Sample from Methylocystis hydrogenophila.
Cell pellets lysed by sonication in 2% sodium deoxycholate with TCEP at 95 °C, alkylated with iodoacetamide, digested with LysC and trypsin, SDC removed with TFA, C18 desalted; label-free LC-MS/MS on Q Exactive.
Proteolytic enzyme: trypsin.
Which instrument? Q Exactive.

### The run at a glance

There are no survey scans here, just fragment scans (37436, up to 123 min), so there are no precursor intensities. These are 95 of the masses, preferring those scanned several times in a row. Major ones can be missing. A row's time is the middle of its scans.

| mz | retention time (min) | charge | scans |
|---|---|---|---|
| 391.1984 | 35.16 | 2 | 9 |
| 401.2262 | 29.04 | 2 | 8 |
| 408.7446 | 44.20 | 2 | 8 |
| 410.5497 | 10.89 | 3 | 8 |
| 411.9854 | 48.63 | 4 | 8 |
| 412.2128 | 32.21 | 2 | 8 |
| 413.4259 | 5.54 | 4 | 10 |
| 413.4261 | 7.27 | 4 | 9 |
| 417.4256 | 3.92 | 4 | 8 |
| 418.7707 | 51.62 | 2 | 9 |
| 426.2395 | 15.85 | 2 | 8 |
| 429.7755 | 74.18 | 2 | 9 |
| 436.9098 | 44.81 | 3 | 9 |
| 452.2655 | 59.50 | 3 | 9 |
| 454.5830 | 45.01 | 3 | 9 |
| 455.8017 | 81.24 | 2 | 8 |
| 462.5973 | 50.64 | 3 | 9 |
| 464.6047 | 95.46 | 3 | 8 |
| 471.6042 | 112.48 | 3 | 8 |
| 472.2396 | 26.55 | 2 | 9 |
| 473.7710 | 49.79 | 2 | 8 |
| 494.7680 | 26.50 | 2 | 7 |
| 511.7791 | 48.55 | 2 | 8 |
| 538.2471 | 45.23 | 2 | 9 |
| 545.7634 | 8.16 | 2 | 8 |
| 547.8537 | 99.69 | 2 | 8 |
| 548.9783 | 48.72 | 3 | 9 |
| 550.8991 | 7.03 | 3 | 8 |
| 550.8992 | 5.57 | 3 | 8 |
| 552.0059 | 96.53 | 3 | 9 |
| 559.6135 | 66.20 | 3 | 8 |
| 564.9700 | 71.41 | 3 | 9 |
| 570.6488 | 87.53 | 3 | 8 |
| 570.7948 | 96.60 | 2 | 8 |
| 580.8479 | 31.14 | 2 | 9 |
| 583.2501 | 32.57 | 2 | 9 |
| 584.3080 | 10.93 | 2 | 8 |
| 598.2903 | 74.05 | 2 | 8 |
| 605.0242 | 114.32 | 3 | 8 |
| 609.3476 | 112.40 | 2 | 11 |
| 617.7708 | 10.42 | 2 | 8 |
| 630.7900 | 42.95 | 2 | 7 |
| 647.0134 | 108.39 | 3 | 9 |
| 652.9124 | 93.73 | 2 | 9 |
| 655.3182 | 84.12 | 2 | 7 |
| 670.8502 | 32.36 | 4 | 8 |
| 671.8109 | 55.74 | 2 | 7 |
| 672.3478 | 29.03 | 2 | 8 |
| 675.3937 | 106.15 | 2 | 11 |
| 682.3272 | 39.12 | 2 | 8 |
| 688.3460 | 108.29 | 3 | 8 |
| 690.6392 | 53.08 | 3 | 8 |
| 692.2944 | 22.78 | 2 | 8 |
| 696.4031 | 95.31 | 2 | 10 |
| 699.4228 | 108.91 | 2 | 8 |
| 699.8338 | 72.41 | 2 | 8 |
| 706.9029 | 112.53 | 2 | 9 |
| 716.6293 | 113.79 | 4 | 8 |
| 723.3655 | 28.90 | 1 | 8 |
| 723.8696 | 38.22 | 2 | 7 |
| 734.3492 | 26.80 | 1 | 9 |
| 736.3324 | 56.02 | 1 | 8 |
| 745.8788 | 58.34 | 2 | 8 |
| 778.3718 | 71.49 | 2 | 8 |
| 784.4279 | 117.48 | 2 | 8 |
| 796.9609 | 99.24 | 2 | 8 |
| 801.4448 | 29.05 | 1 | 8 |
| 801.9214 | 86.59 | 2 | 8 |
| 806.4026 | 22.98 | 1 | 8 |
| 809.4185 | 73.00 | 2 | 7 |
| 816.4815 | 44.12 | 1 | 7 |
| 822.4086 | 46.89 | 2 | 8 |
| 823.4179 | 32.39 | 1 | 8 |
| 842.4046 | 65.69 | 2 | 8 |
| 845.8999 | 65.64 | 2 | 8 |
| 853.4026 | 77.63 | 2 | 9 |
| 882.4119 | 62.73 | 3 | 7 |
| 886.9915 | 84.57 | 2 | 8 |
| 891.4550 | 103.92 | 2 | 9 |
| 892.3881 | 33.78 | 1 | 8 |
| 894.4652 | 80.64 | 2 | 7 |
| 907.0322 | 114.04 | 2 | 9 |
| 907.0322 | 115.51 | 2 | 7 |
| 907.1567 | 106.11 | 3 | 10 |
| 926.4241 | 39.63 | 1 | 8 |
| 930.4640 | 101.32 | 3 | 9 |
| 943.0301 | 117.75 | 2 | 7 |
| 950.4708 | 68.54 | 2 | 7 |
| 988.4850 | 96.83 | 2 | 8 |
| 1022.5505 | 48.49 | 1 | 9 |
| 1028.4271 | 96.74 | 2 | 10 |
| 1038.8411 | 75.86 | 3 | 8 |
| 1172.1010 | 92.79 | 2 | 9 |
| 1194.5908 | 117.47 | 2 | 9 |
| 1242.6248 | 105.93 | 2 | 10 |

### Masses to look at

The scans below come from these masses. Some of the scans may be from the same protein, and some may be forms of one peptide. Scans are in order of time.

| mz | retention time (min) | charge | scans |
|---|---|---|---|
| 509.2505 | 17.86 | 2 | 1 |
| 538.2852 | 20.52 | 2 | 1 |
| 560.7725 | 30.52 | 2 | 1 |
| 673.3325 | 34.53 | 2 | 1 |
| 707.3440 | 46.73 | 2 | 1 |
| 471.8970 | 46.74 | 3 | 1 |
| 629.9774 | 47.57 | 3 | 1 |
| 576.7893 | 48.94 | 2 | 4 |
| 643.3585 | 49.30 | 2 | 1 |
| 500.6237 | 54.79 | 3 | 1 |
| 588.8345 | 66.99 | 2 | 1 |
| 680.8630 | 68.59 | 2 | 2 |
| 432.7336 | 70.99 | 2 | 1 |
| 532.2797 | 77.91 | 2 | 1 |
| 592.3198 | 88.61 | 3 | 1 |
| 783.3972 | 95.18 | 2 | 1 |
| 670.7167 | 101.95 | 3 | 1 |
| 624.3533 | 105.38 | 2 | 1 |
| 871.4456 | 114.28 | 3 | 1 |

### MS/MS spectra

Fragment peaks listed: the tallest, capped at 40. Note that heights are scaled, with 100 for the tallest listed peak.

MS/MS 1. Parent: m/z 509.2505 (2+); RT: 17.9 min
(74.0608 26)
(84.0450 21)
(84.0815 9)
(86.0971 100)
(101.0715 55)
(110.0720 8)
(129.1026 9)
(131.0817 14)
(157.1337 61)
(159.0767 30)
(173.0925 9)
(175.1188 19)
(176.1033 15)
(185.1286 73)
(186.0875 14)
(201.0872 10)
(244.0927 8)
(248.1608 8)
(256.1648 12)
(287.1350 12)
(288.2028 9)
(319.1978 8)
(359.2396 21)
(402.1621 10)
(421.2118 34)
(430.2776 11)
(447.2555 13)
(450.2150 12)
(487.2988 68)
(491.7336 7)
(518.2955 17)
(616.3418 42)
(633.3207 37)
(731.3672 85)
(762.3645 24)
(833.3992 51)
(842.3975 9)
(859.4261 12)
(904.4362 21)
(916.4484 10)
Peptide call: TGQDEGAALR
Est. probability: 99%
Fragment assignments: a1 74.0608 | imm E-H2O 84.0450 | imm L/I 86.0971 | imm Q 101.0715 | a2 131.0817 | int AL-CO 157.1337 | b2 159.0767 | y1 175.1188 | int AL 185.1286 | int GQ 186.0875 | int QD 244.0927 | int AAL 256.1648 | b3 287.1350 | y2 288.2028 | y3 359.2396 | b4 402.1621 | y8-H2O²⁺ 421.2118 | y4 430.2776 | y9-NH3²⁺ 450.2150 | y5 487.2988 | y6 616.3418 | y7 731.3672 | y8-NH3 842.3975 | y8 859.4261 | y9 916.4484

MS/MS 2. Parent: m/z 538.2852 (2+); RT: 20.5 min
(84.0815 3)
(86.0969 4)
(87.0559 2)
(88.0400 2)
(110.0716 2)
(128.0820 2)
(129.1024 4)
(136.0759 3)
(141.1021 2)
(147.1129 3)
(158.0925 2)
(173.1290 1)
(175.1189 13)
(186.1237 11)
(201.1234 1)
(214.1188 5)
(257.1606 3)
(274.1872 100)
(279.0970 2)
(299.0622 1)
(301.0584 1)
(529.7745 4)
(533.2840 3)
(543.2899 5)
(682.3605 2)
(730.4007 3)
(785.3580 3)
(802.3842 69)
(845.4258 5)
Peptide call: NVYRPGDVR
Est. probability: 98%
Fragment assignments: a1 87.0559 | imm D 88.0400 | imm Y 136.0759 | y1-NH3 158.0925 | y1 175.1189 | a2 186.1237 | b2 214.1188 | y2-NH3 257.1606 | y2 274.1872 | precursor-NH3²⁺ 529.7745 | b4 533.2840 | y5 543.2899 | y6-NH3 682.3605 | b7-NH3 785.3580 | b7 802.3842 | y7-NH3 845.4258

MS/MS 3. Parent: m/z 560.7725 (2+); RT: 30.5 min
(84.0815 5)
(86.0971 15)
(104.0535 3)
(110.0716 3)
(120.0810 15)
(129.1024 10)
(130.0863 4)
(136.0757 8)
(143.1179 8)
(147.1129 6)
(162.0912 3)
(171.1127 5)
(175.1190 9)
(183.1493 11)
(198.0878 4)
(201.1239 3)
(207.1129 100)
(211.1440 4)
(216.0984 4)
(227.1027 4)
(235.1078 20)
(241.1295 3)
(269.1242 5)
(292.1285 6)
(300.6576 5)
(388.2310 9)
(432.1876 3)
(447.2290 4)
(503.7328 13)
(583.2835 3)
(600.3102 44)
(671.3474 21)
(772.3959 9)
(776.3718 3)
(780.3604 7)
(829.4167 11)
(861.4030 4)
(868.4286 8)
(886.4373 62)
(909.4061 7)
Peptide call: SFGGTAPDNVR
Est. probability: 99%
Fragment assignments: imm F 120.0810 | y1 175.1190 | int GGT-H2O 198.0878 | a2 207.1129 | int GGT 216.0984 | b2 235.1078 | b3 292.1285 | y5²⁺ 300.6576 | y3 388.2310 | b5-H2O 432.1876 | y5-NH3 583.2835 | y5 600.3102 | y6 671.3474 | y7 772.3959 | y8 829.4167 | y9-H2O 868.4286 | y9 886.4373

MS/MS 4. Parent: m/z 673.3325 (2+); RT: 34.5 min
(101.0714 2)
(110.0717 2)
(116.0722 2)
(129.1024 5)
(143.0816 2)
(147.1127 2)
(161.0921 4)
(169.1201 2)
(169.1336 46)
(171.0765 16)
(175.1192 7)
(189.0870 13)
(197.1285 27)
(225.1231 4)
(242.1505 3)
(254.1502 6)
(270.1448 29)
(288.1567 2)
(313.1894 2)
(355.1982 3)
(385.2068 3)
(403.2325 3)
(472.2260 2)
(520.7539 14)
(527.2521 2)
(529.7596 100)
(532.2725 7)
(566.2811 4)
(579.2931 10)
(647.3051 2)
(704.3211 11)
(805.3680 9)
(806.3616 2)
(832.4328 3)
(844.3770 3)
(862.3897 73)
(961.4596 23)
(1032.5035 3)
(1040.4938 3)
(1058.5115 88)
Peptide call: STVPVGTGDEVER
Est. probability: 99%
Fragment assignments: a2 161.0921 | int VP-CO 169.1336 | b2-H2O 171.0765 | y1 175.1192 | b2 189.0870 | int VP 197.1285 | int PVG 254.1502 | b3-H2O 270.1448 | b3 288.1567 | int PVGT 355.1982 | b4 385.2068 | y3 403.2325 | y9-H2O²⁺ 472.2260 | y10-H2O²⁺ 520.7539 | y10²⁺ 529.7596 | y4 532.2725 | y11²⁺ 579.2931 | y5 647.3051 | y6 704.3211 | y7 805.3680 | y8-H2O 844.3770 | y8 862.3897 | y9 961.4596 | y10-H2O 1040.4938 | y10 1058.5115

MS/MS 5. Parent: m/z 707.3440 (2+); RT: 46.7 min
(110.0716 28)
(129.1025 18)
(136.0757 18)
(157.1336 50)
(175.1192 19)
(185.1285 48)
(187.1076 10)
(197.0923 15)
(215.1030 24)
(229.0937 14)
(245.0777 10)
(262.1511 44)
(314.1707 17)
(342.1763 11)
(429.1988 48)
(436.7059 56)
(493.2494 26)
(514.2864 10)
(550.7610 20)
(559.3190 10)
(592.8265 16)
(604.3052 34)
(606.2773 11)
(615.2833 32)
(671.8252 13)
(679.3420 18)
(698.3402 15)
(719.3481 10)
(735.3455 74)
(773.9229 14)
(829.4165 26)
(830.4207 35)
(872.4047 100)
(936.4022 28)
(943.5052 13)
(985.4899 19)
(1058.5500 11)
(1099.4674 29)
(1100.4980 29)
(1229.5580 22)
Peptide call: ALEDIHMNVESR
Est. probability: 99%
Fragment assignments: imm H 110.0716 | a2 157.1336 | y1 175.1192 | b2 185.1285 | int ED 245.0777 | y2 262.1511 | b3 314.1707 | b4 429.1988 | y7²⁺ 436.7059 | y8²⁺ 493.2494 | y9²⁺ 550.7610 | y5 604.3052 | y10-H2O²⁺ 606.2773 | y10²⁺ 615.2833 | y11²⁺ 671.8252 | b6 679.3420 | precursor-H2O²⁺ 698.3402 | y6 735.3455 | y7 872.4047 | y8 985.4899 | y10 1229.5580

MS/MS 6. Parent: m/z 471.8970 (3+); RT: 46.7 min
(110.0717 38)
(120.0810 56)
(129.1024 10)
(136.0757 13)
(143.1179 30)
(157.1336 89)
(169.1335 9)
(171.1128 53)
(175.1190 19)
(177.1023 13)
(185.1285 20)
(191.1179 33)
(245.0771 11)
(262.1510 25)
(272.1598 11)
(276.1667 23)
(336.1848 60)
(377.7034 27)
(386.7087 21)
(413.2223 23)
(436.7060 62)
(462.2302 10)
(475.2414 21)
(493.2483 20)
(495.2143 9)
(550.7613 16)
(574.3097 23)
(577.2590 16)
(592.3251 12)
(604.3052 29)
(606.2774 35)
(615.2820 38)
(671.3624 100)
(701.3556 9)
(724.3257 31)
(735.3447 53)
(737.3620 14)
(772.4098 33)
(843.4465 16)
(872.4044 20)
Same neutral mass as scan 5, in a different charge state and at about the same time. The peaks in common include that scan's y2, y5, y6, y7, y7²⁺, y8²⁺, y9²⁺ and y10²⁺.
Peptide call: ALEDIHMNVESR
Est. probability: 99%
Fragment assignments: imm H 110.0717 | a2 157.1336 | y1 175.1190 | b2 185.1285 | int ED 245.0771 | y2 262.1510 | y7²⁺ 436.7060 | y8²⁺ 493.2483 | y9²⁺ 550.7613 | y5 604.3052 | y10-H2O²⁺ 606.2774 | y10²⁺ 615.2820 | y6 735.3447 | y7 872.4044

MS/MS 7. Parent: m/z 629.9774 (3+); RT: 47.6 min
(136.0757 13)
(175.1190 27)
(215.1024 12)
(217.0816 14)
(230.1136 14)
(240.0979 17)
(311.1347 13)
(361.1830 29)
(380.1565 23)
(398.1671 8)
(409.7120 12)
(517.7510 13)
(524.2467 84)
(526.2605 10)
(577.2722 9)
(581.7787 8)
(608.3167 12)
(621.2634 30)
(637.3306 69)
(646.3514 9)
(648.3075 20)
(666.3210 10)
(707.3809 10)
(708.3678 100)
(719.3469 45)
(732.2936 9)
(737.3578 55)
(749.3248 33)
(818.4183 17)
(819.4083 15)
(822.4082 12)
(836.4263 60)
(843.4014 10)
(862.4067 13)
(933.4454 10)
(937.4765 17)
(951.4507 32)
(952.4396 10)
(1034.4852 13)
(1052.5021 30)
Peptide call: EPRPDAAVDTQAIYGER
Est. probability: 99%
Fragment assignments: imm Y 136.0757 | y1 175.1190 | int VD 215.1024 | int DT 217.0816 | int TQ 230.1136 | y3 361.1830 | b8-H2O²⁺ 409.7120 | b10-H2O²⁺ 517.7510 | y4 524.2467 | b5-H2O 577.2722 | b11-H2O²⁺ 581.7787 | int PRPDAA 608.3167 | y5 637.3306 | b6-H2O 648.3075 | b6 666.3210 | y6 708.3678 | b7-H2O 719.3469 | b7 737.3578 | b8-H2O 818.4183 | y15-H2O²⁺ 822.4082 | b8 836.4263 | b9-H2O 933.4454 | y8 937.4765 | b9 951.4507 | b10-H2O 1034.4852 | b10 1052.5021

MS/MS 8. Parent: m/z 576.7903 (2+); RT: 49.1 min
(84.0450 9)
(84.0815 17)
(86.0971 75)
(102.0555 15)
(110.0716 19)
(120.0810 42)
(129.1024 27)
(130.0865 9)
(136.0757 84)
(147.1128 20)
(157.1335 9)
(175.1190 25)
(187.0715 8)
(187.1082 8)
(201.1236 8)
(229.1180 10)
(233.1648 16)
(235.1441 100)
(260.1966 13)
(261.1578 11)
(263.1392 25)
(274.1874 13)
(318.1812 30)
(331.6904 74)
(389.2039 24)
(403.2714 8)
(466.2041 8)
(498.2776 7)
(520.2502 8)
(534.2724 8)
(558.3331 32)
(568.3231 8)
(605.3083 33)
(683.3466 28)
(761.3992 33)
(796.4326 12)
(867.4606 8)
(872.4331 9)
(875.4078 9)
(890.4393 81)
Peptide call: YVEGVAMEVR
Est. probability: 99%
Fragment assignments: imm E-H2O 84.0450 | imm E 102.0555 | imm Y 136.0757 | y1 175.1190 | int EG 187.0715 | int VE-CO 201.1236 | int VE 229.1180 | a2 235.1441 | b2 263.1392 | y2 274.1874 | y4 534.2724 | y5 605.3083 | y7 761.3992 | y8-H2O 872.4331 | y8 890.4393

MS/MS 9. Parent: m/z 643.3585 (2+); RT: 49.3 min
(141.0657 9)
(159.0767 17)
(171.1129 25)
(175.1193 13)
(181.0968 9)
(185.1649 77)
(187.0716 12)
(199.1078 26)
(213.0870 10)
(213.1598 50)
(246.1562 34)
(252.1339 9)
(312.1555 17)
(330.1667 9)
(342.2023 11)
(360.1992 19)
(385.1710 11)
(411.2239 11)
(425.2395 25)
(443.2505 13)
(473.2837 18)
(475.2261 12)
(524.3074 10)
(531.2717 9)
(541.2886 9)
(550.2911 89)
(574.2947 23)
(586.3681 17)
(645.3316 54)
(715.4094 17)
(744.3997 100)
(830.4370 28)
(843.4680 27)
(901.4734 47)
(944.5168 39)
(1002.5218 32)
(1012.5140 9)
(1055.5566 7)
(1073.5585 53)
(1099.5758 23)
Peptide call: IVETVVAVNDAR
Est. probability: 99%
Fragment assignments: int VA 171.1129 | y1 175.1193 | a2 185.1649 | b2 213.1598 | y2 246.1562 | int VET-H2O 312.1555 | int VET 330.1667 | b3 342.2023 | b4-H2O 425.2395 | b4 443.2505 | y4 475.2261 | b5-H2O 524.3074 | y5 574.2947 | y6 645.3316 | y7 744.3997 | y8 843.4680 | y9 944.5168 | y10-H2O 1055.5566 | y10 1073.5585
Another precursor seems to contribute: GEPTADELIANR [z=2] - b2 187.0716 | y3 360.1992 | b4 385.1710 | y4 473.2837 | y5 586.3681 | y6 715.4094 | y7 830.4370 | y8 901.4734 | y9 1002.5218 | y10 1099.5758

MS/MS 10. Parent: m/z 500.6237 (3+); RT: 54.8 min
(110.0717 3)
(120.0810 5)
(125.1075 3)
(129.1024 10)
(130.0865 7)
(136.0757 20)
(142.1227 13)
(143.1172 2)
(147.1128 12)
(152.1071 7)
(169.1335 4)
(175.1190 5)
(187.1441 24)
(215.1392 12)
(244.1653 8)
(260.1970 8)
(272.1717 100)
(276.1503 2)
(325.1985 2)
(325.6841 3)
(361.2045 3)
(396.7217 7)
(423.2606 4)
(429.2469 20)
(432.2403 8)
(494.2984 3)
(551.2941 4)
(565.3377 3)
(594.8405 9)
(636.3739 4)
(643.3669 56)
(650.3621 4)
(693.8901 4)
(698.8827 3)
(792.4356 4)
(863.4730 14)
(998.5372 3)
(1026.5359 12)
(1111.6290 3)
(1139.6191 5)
Peptide call: LTPARPEVAAAYLK
Est. probability: 99%
Fragment assignments: y1-H2O 129.1024 | y1-NH3 130.0865 | imm Y 136.0757 | y1 147.1128 | a2 187.1441 | b2 215.1392 | y2 260.1970 | int PAR 325.1985 | y3 423.2606 | y12³⁺ 429.2469 | y4 494.2984 | int PARPE 551.2941 | y5 565.3377 | y11²⁺ 594.8405 | y12²⁺ 643.3669 | int PARPEV 650.3621 | y13²⁺ 693.8901

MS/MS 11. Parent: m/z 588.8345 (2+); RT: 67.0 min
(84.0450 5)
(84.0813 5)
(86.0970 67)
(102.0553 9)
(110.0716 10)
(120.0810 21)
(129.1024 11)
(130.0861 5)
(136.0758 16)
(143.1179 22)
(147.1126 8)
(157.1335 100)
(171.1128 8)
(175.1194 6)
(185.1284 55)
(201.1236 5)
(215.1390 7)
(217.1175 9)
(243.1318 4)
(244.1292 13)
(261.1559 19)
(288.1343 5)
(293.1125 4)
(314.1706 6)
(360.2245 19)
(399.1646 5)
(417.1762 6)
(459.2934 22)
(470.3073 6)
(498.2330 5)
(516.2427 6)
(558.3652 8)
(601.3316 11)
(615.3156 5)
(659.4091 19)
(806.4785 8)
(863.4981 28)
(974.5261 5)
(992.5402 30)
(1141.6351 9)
Peptide call: ALEGFTVVVNK
Est. probability: 99%
Fragment assignments: imm E-H2O 84.0450 | imm K-NH3 84.0813 | imm L/I 86.0970 | imm E 102.0553 | imm F 120.0810 | y1-H2O 129.1024 | y1-NH3 130.0861 | y1 147.1126 | a2 157.1335 | b2 185.1284 | int TV 201.1236 | int LE-CO 215.1390 | int LE 243.1318 | y2-NH3 244.1292 | y2 261.1559 | b3 314.1706 | y3 360.2245 | y4 459.2934 | y5 558.3652 | y6 659.4091 | y7 806.4785 | y8 863.4981 | y9-H2O 974.5261 | y9 992.5402

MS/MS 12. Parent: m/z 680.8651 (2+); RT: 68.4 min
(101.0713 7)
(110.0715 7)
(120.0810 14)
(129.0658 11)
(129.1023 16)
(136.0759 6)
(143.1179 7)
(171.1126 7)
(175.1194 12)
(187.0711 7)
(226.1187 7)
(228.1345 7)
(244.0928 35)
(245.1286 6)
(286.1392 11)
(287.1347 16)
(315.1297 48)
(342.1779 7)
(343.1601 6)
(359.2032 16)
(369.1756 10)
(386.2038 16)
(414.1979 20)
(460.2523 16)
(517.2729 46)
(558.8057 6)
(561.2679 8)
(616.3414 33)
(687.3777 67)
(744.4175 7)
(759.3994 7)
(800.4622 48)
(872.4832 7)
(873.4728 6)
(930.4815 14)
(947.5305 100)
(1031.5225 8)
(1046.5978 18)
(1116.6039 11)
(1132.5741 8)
Peptide call: GADAVFIAVGTPSR
Est. probability: 99%
Fragment assignments: a2 101.0713 | imm F 120.0810 | b2 129.0658 | int AV-CO 143.1179 | int AV 171.1126 | y1 175.1194 | int AD 187.0711 | int AVG 228.1345 | b3 244.0928 | int DAV 286.1392 | a4 287.1347 | b4 315.1297 | y3-NH3 342.1779 | int GTPS 343.1601 | y3 359.2032 | a5 386.2038 | b5 414.1979 | y4 460.2523 | y5 517.2729 | b6 561.2679 | y6 616.3414 | y7 687.3777 | y8 800.4622 | y9 947.5305 | y10 1046.5978

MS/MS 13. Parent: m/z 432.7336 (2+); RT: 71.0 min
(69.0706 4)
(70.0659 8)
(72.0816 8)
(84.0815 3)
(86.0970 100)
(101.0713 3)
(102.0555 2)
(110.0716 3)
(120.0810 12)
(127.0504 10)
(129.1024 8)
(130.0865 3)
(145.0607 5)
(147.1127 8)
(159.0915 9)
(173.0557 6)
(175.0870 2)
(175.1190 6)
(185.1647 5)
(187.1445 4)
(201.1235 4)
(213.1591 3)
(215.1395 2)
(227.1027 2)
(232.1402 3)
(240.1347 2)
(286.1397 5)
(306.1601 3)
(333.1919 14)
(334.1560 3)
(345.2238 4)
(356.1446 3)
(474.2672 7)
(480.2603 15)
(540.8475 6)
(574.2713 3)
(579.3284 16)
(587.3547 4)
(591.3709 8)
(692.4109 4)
Peptide call: GDIVFWK
Est. probability: 98%
Fragment assignments: imm V 72.0816 | imm K-NH3 84.0815 | imm L/I 86.0970 | imm F 120.0810 | y1-H2O 129.1024 | y1-NH3 130.0865 | a2 145.0607 | y1 147.1127 | imm W 159.0915 | b2 173.0557 | int IV-CO 185.1647 | int IV 213.1591 | b3 286.1397 | int FW-CO 306.1601 | y2 333.1919 | int FW 334.1560 | y3 480.2603 | y4 579.3284 | y5 692.4109

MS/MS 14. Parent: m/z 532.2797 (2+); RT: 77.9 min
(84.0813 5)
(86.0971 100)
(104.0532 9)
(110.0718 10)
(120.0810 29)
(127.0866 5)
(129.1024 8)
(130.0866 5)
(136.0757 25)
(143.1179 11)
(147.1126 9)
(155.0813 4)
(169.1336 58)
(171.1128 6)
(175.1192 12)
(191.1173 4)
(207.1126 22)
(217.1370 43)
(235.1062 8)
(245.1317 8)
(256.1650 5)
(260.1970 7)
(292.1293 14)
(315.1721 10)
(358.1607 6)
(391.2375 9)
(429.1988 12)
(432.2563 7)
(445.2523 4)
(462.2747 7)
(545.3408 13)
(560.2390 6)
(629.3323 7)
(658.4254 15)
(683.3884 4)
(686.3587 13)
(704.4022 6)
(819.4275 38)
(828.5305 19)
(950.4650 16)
Peptide call: LMDELAMLK
Est. probability: 99%
Fragment assignments: imm K-NH3 84.0813 | imm L/I 86.0971 | imm M 104.0532 | y1-H2O 129.1024 | y1-NH3 130.0866 | y1 147.1126 | a2 217.1370 | b2 245.1317 | y2 260.1970 | int DEL 358.1607 | y3 391.2375 | int DELA 429.1988 | y4-NH3 445.2523 | y4 462.2747 | y6 704.4022 | y7 819.4275 | y8 950.4650
Another precursor seems to contribute: AYGLLLASVR [z=2] - y1 175.1192 | b2 235.1062 | b3 292.1293 | y4 432.2563 | y5 545.3408 | y6 658.4254 | y8 828.5305

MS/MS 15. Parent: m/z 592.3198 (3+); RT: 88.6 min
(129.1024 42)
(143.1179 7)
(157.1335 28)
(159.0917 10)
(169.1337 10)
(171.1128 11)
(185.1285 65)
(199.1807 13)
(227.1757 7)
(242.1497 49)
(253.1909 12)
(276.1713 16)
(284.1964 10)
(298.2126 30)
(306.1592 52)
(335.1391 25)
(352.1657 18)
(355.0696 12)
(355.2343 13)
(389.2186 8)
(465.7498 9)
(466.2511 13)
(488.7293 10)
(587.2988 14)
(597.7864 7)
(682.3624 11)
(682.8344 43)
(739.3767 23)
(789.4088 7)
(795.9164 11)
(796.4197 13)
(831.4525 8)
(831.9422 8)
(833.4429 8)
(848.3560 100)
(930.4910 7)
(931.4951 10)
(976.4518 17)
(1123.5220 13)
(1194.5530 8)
Peptide call: IALLGLAFKPNTDDMR
Est. probability: 99%
Fragment assignments: int LG-CO 143.1179 | a2 157.1335 | int LG 171.1128 | b2 185.1285 | int LL-CO 199.1807 | int LL 227.1757 | int GLA 242.1497 | int FK 276.1713 | int LLG 284.1964 | b3 298.2126 | y2 306.1592 | int ALLG 355.2343 | int GLAF 389.2186 | y8²⁺ 488.7293 | y10²⁺ 597.7864 | y12²⁺ 682.8344 | y13²⁺ 739.3767 | y14²⁺ 795.9164 | y14²⁺ 13C 796.4197 | y7 848.3560 | y8 976.4518 | y9 1123.5220 | y10 1194.5530

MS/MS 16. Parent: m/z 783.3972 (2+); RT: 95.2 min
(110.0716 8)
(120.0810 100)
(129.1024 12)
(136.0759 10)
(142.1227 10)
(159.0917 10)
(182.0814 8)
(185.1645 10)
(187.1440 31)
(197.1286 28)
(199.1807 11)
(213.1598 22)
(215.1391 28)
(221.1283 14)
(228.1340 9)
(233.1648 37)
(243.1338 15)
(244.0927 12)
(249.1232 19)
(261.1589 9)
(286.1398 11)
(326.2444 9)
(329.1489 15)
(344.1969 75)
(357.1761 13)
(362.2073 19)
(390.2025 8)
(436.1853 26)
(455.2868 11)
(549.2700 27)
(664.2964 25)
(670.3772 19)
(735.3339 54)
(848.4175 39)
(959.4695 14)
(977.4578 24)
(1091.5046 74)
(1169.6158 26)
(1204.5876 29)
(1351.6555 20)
Peptide call: ITFINEIADLC(cam)EK
Est. probability: 99%
Fragment assignments: imm F 120.0810 | y1-H2O 129.1024 | a2 187.1440 | b2-H2O 197.1286 | b2 215.1391 | int TF-CO 221.1283 | int IN 228.1340 | int FI-CO 233.1648 | int EI 243.1338 | int NE 244.0927 | int TF 249.1232 | int FI 261.1589 | b3-H2O 344.1969 | int INE 357.1761 | b3 362.2073 | y3 436.1853 | y4 549.2700 | y5 664.2964 | y6 735.3339 | y7 848.4175 | y8 977.4578 | y9 1091.5046 | y10 1204.5876 | y11 1351.6555

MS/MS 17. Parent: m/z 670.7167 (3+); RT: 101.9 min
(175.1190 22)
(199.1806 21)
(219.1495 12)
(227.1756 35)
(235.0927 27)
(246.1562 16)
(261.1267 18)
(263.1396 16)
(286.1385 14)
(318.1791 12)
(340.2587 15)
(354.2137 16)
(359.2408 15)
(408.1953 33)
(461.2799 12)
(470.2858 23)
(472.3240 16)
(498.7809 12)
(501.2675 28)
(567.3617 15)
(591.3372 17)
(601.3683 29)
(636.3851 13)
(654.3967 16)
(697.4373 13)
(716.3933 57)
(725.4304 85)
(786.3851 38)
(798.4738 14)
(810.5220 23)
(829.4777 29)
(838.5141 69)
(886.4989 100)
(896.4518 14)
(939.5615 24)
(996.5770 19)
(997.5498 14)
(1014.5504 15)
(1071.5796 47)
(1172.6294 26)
Peptide call: RPTLVSALTGQGLDELLAR
Est. probability: 99%
Fragment assignments: y1 175.1190 | int LL-CO 199.1806 | int LL 227.1756 | y2 246.1562 | int GLD 286.1385 | b7-H2O²⁺ 354.2137 | y3 359.2408 | b9-H2O²⁺ 461.2799 | b9²⁺ 470.2858 | y4 472.3240 | y9-H2O²⁺ 498.7809 | b5 567.3617 | b12²⁺ 591.3372 | y5 601.3683 | b6-H2O 636.3851 | b6 654.3967 | a7 697.4373 | y6 716.3933 | b7 725.4304 | a8 810.5220 | y7 829.4777 | b8 838.5141 | y8 886.4989 | b9 939.5615 | b10 996.5770 | y9 1014.5504 | y10 1071.5796 | y11 1172.6294

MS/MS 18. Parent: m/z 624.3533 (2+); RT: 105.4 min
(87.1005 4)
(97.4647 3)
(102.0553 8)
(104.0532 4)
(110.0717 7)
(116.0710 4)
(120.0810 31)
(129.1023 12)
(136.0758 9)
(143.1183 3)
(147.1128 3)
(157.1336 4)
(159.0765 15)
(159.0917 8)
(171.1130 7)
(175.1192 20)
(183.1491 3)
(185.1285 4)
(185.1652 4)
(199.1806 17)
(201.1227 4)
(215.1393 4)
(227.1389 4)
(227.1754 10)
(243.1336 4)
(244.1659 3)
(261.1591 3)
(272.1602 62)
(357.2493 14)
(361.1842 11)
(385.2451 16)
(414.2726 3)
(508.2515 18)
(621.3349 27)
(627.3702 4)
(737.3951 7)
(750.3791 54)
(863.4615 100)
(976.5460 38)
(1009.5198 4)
Peptide call: TGLILEIFGER
Est. probability: 99%
Fragment assignments: imm E 102.0553 | imm F 120.0810 | int GL-CO 143.1183 | b2 159.0765 | int GL 171.1130 | y1 175.1192 | int LI-CO 199.1806 | int LE-CO 215.1393 | int LI 227.1754 | int LE 243.1336 | a3 244.1659 | int IF 261.1591 | b3 272.1602 | a4 357.2493 | y3 361.1842 | b4 385.2451 | y4 508.2515 | y5 621.3349 | b6 627.3702 | y6 750.3791 | y7 863.4615 | y8 976.5460

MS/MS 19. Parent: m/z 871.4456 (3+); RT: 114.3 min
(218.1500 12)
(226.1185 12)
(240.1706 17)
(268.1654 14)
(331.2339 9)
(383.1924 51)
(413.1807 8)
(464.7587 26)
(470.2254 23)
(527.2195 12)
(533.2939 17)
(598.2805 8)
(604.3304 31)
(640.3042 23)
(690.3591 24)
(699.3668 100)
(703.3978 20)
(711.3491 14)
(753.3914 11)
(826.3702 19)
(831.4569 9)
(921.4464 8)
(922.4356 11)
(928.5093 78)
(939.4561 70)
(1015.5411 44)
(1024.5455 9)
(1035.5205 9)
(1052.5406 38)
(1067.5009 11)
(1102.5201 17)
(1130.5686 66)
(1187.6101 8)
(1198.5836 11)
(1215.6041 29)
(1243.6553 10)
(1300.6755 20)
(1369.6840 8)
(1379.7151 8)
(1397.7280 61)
Peptide call: not identified

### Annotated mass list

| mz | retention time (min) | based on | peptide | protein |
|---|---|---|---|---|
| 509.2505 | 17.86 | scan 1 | TGQDEGAALR | UDP-glucose 6-dehydrogenase (A0A3G8MAG2) |
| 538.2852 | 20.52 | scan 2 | NVYRPGDVR | UDP-glucose 6-dehydrogenase (A0A3G8MAG2) |
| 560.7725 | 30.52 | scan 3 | SFGGTAPDNVR | argH |
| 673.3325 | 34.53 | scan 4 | STVPVGTGDEVER | UDP-glucose 6-dehydrogenase (A0A3G8MAG2) |
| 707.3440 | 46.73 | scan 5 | ALEDIHMNVESR | argH |
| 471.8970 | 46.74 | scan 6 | ALEDIHMNVESR | argH |
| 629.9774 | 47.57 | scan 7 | EPRPDAAVDTQAIYGER | Peptidase P60 (A0A3G8M325) |
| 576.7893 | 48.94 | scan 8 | YVEGVAMEVR | Peptidase P60 (A0A3G8M325) |
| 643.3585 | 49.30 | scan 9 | IVETVVAVNDAR | UDP-glucose 6-dehydrogenase (A0A3G8MAG2) |
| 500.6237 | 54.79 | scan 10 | LTPARPEVAAAYLK | Peptidase P60 (A0A3G8M325) |
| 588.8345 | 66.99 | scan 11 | ALEGFTVVVNK | UDP-glucose 6-dehydrogenase (A0A3G8MAG2) |
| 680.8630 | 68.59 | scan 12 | GADAVFIAVGTPSR | UDP-glucose 6-dehydrogenase (A0A3G8MAG2) |
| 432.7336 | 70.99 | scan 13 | GDIVFWK | Peptidase P60 (A0A3G8M325) |
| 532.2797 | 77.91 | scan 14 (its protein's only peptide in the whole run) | LMDELAMLK | ATP-binding cassette domain-containing protein (A0ABX6EKB5) (rests on one peptide) |
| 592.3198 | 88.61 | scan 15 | IALLGLAFKPNTDDMR | UDP-glucose 6-dehydrogenase (A0A3G8MAG2) |
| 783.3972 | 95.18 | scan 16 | ITFINEIADLC(cam)EK | UDP-glucose 6-dehydrogenase (A0A3G8MAG2) |
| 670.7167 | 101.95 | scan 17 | RPTLVSALTGQGLDELLAR | hflX |
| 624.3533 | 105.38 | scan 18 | TGLILEIFGER | hflX |
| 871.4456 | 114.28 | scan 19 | unassigned | - |

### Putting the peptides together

- Scans 1, 2, 4, 9, 11, 12, 15 and 16: 8 peptides of UDP-glucose 6-dehydrogenase (EHO51_14320, A0A3G8MAG2, Methylocystis rosea). These scans cover residues 76-89, 110-133, 218-230, 274-295, 316-331 and 414-422 of its 434 residues.
- Scans 3, 5 and 6: 2 peptides of Argininosuccinate lyase (argH, A0ABX6EK48, Methylocystis rosea). These scans cover residues 81-92 and 438-448 of its 461 residues.
- Scans 7, 8, 10 and 13: 4 peptides of Peptidase P60 (EHO51_04570, A0A3G8M325, Methylocystis rosea). These scans cover residues 9-22, 30-39, 48-64 and 227-233 of its 287 residues.
- Scans 17 and 18: 2 peptides of GTPase HflX (hflX, A0A3G8M3C3, Methylocystis rosea). These scans cover residues 119-129 and 361-379 of its 454 residues.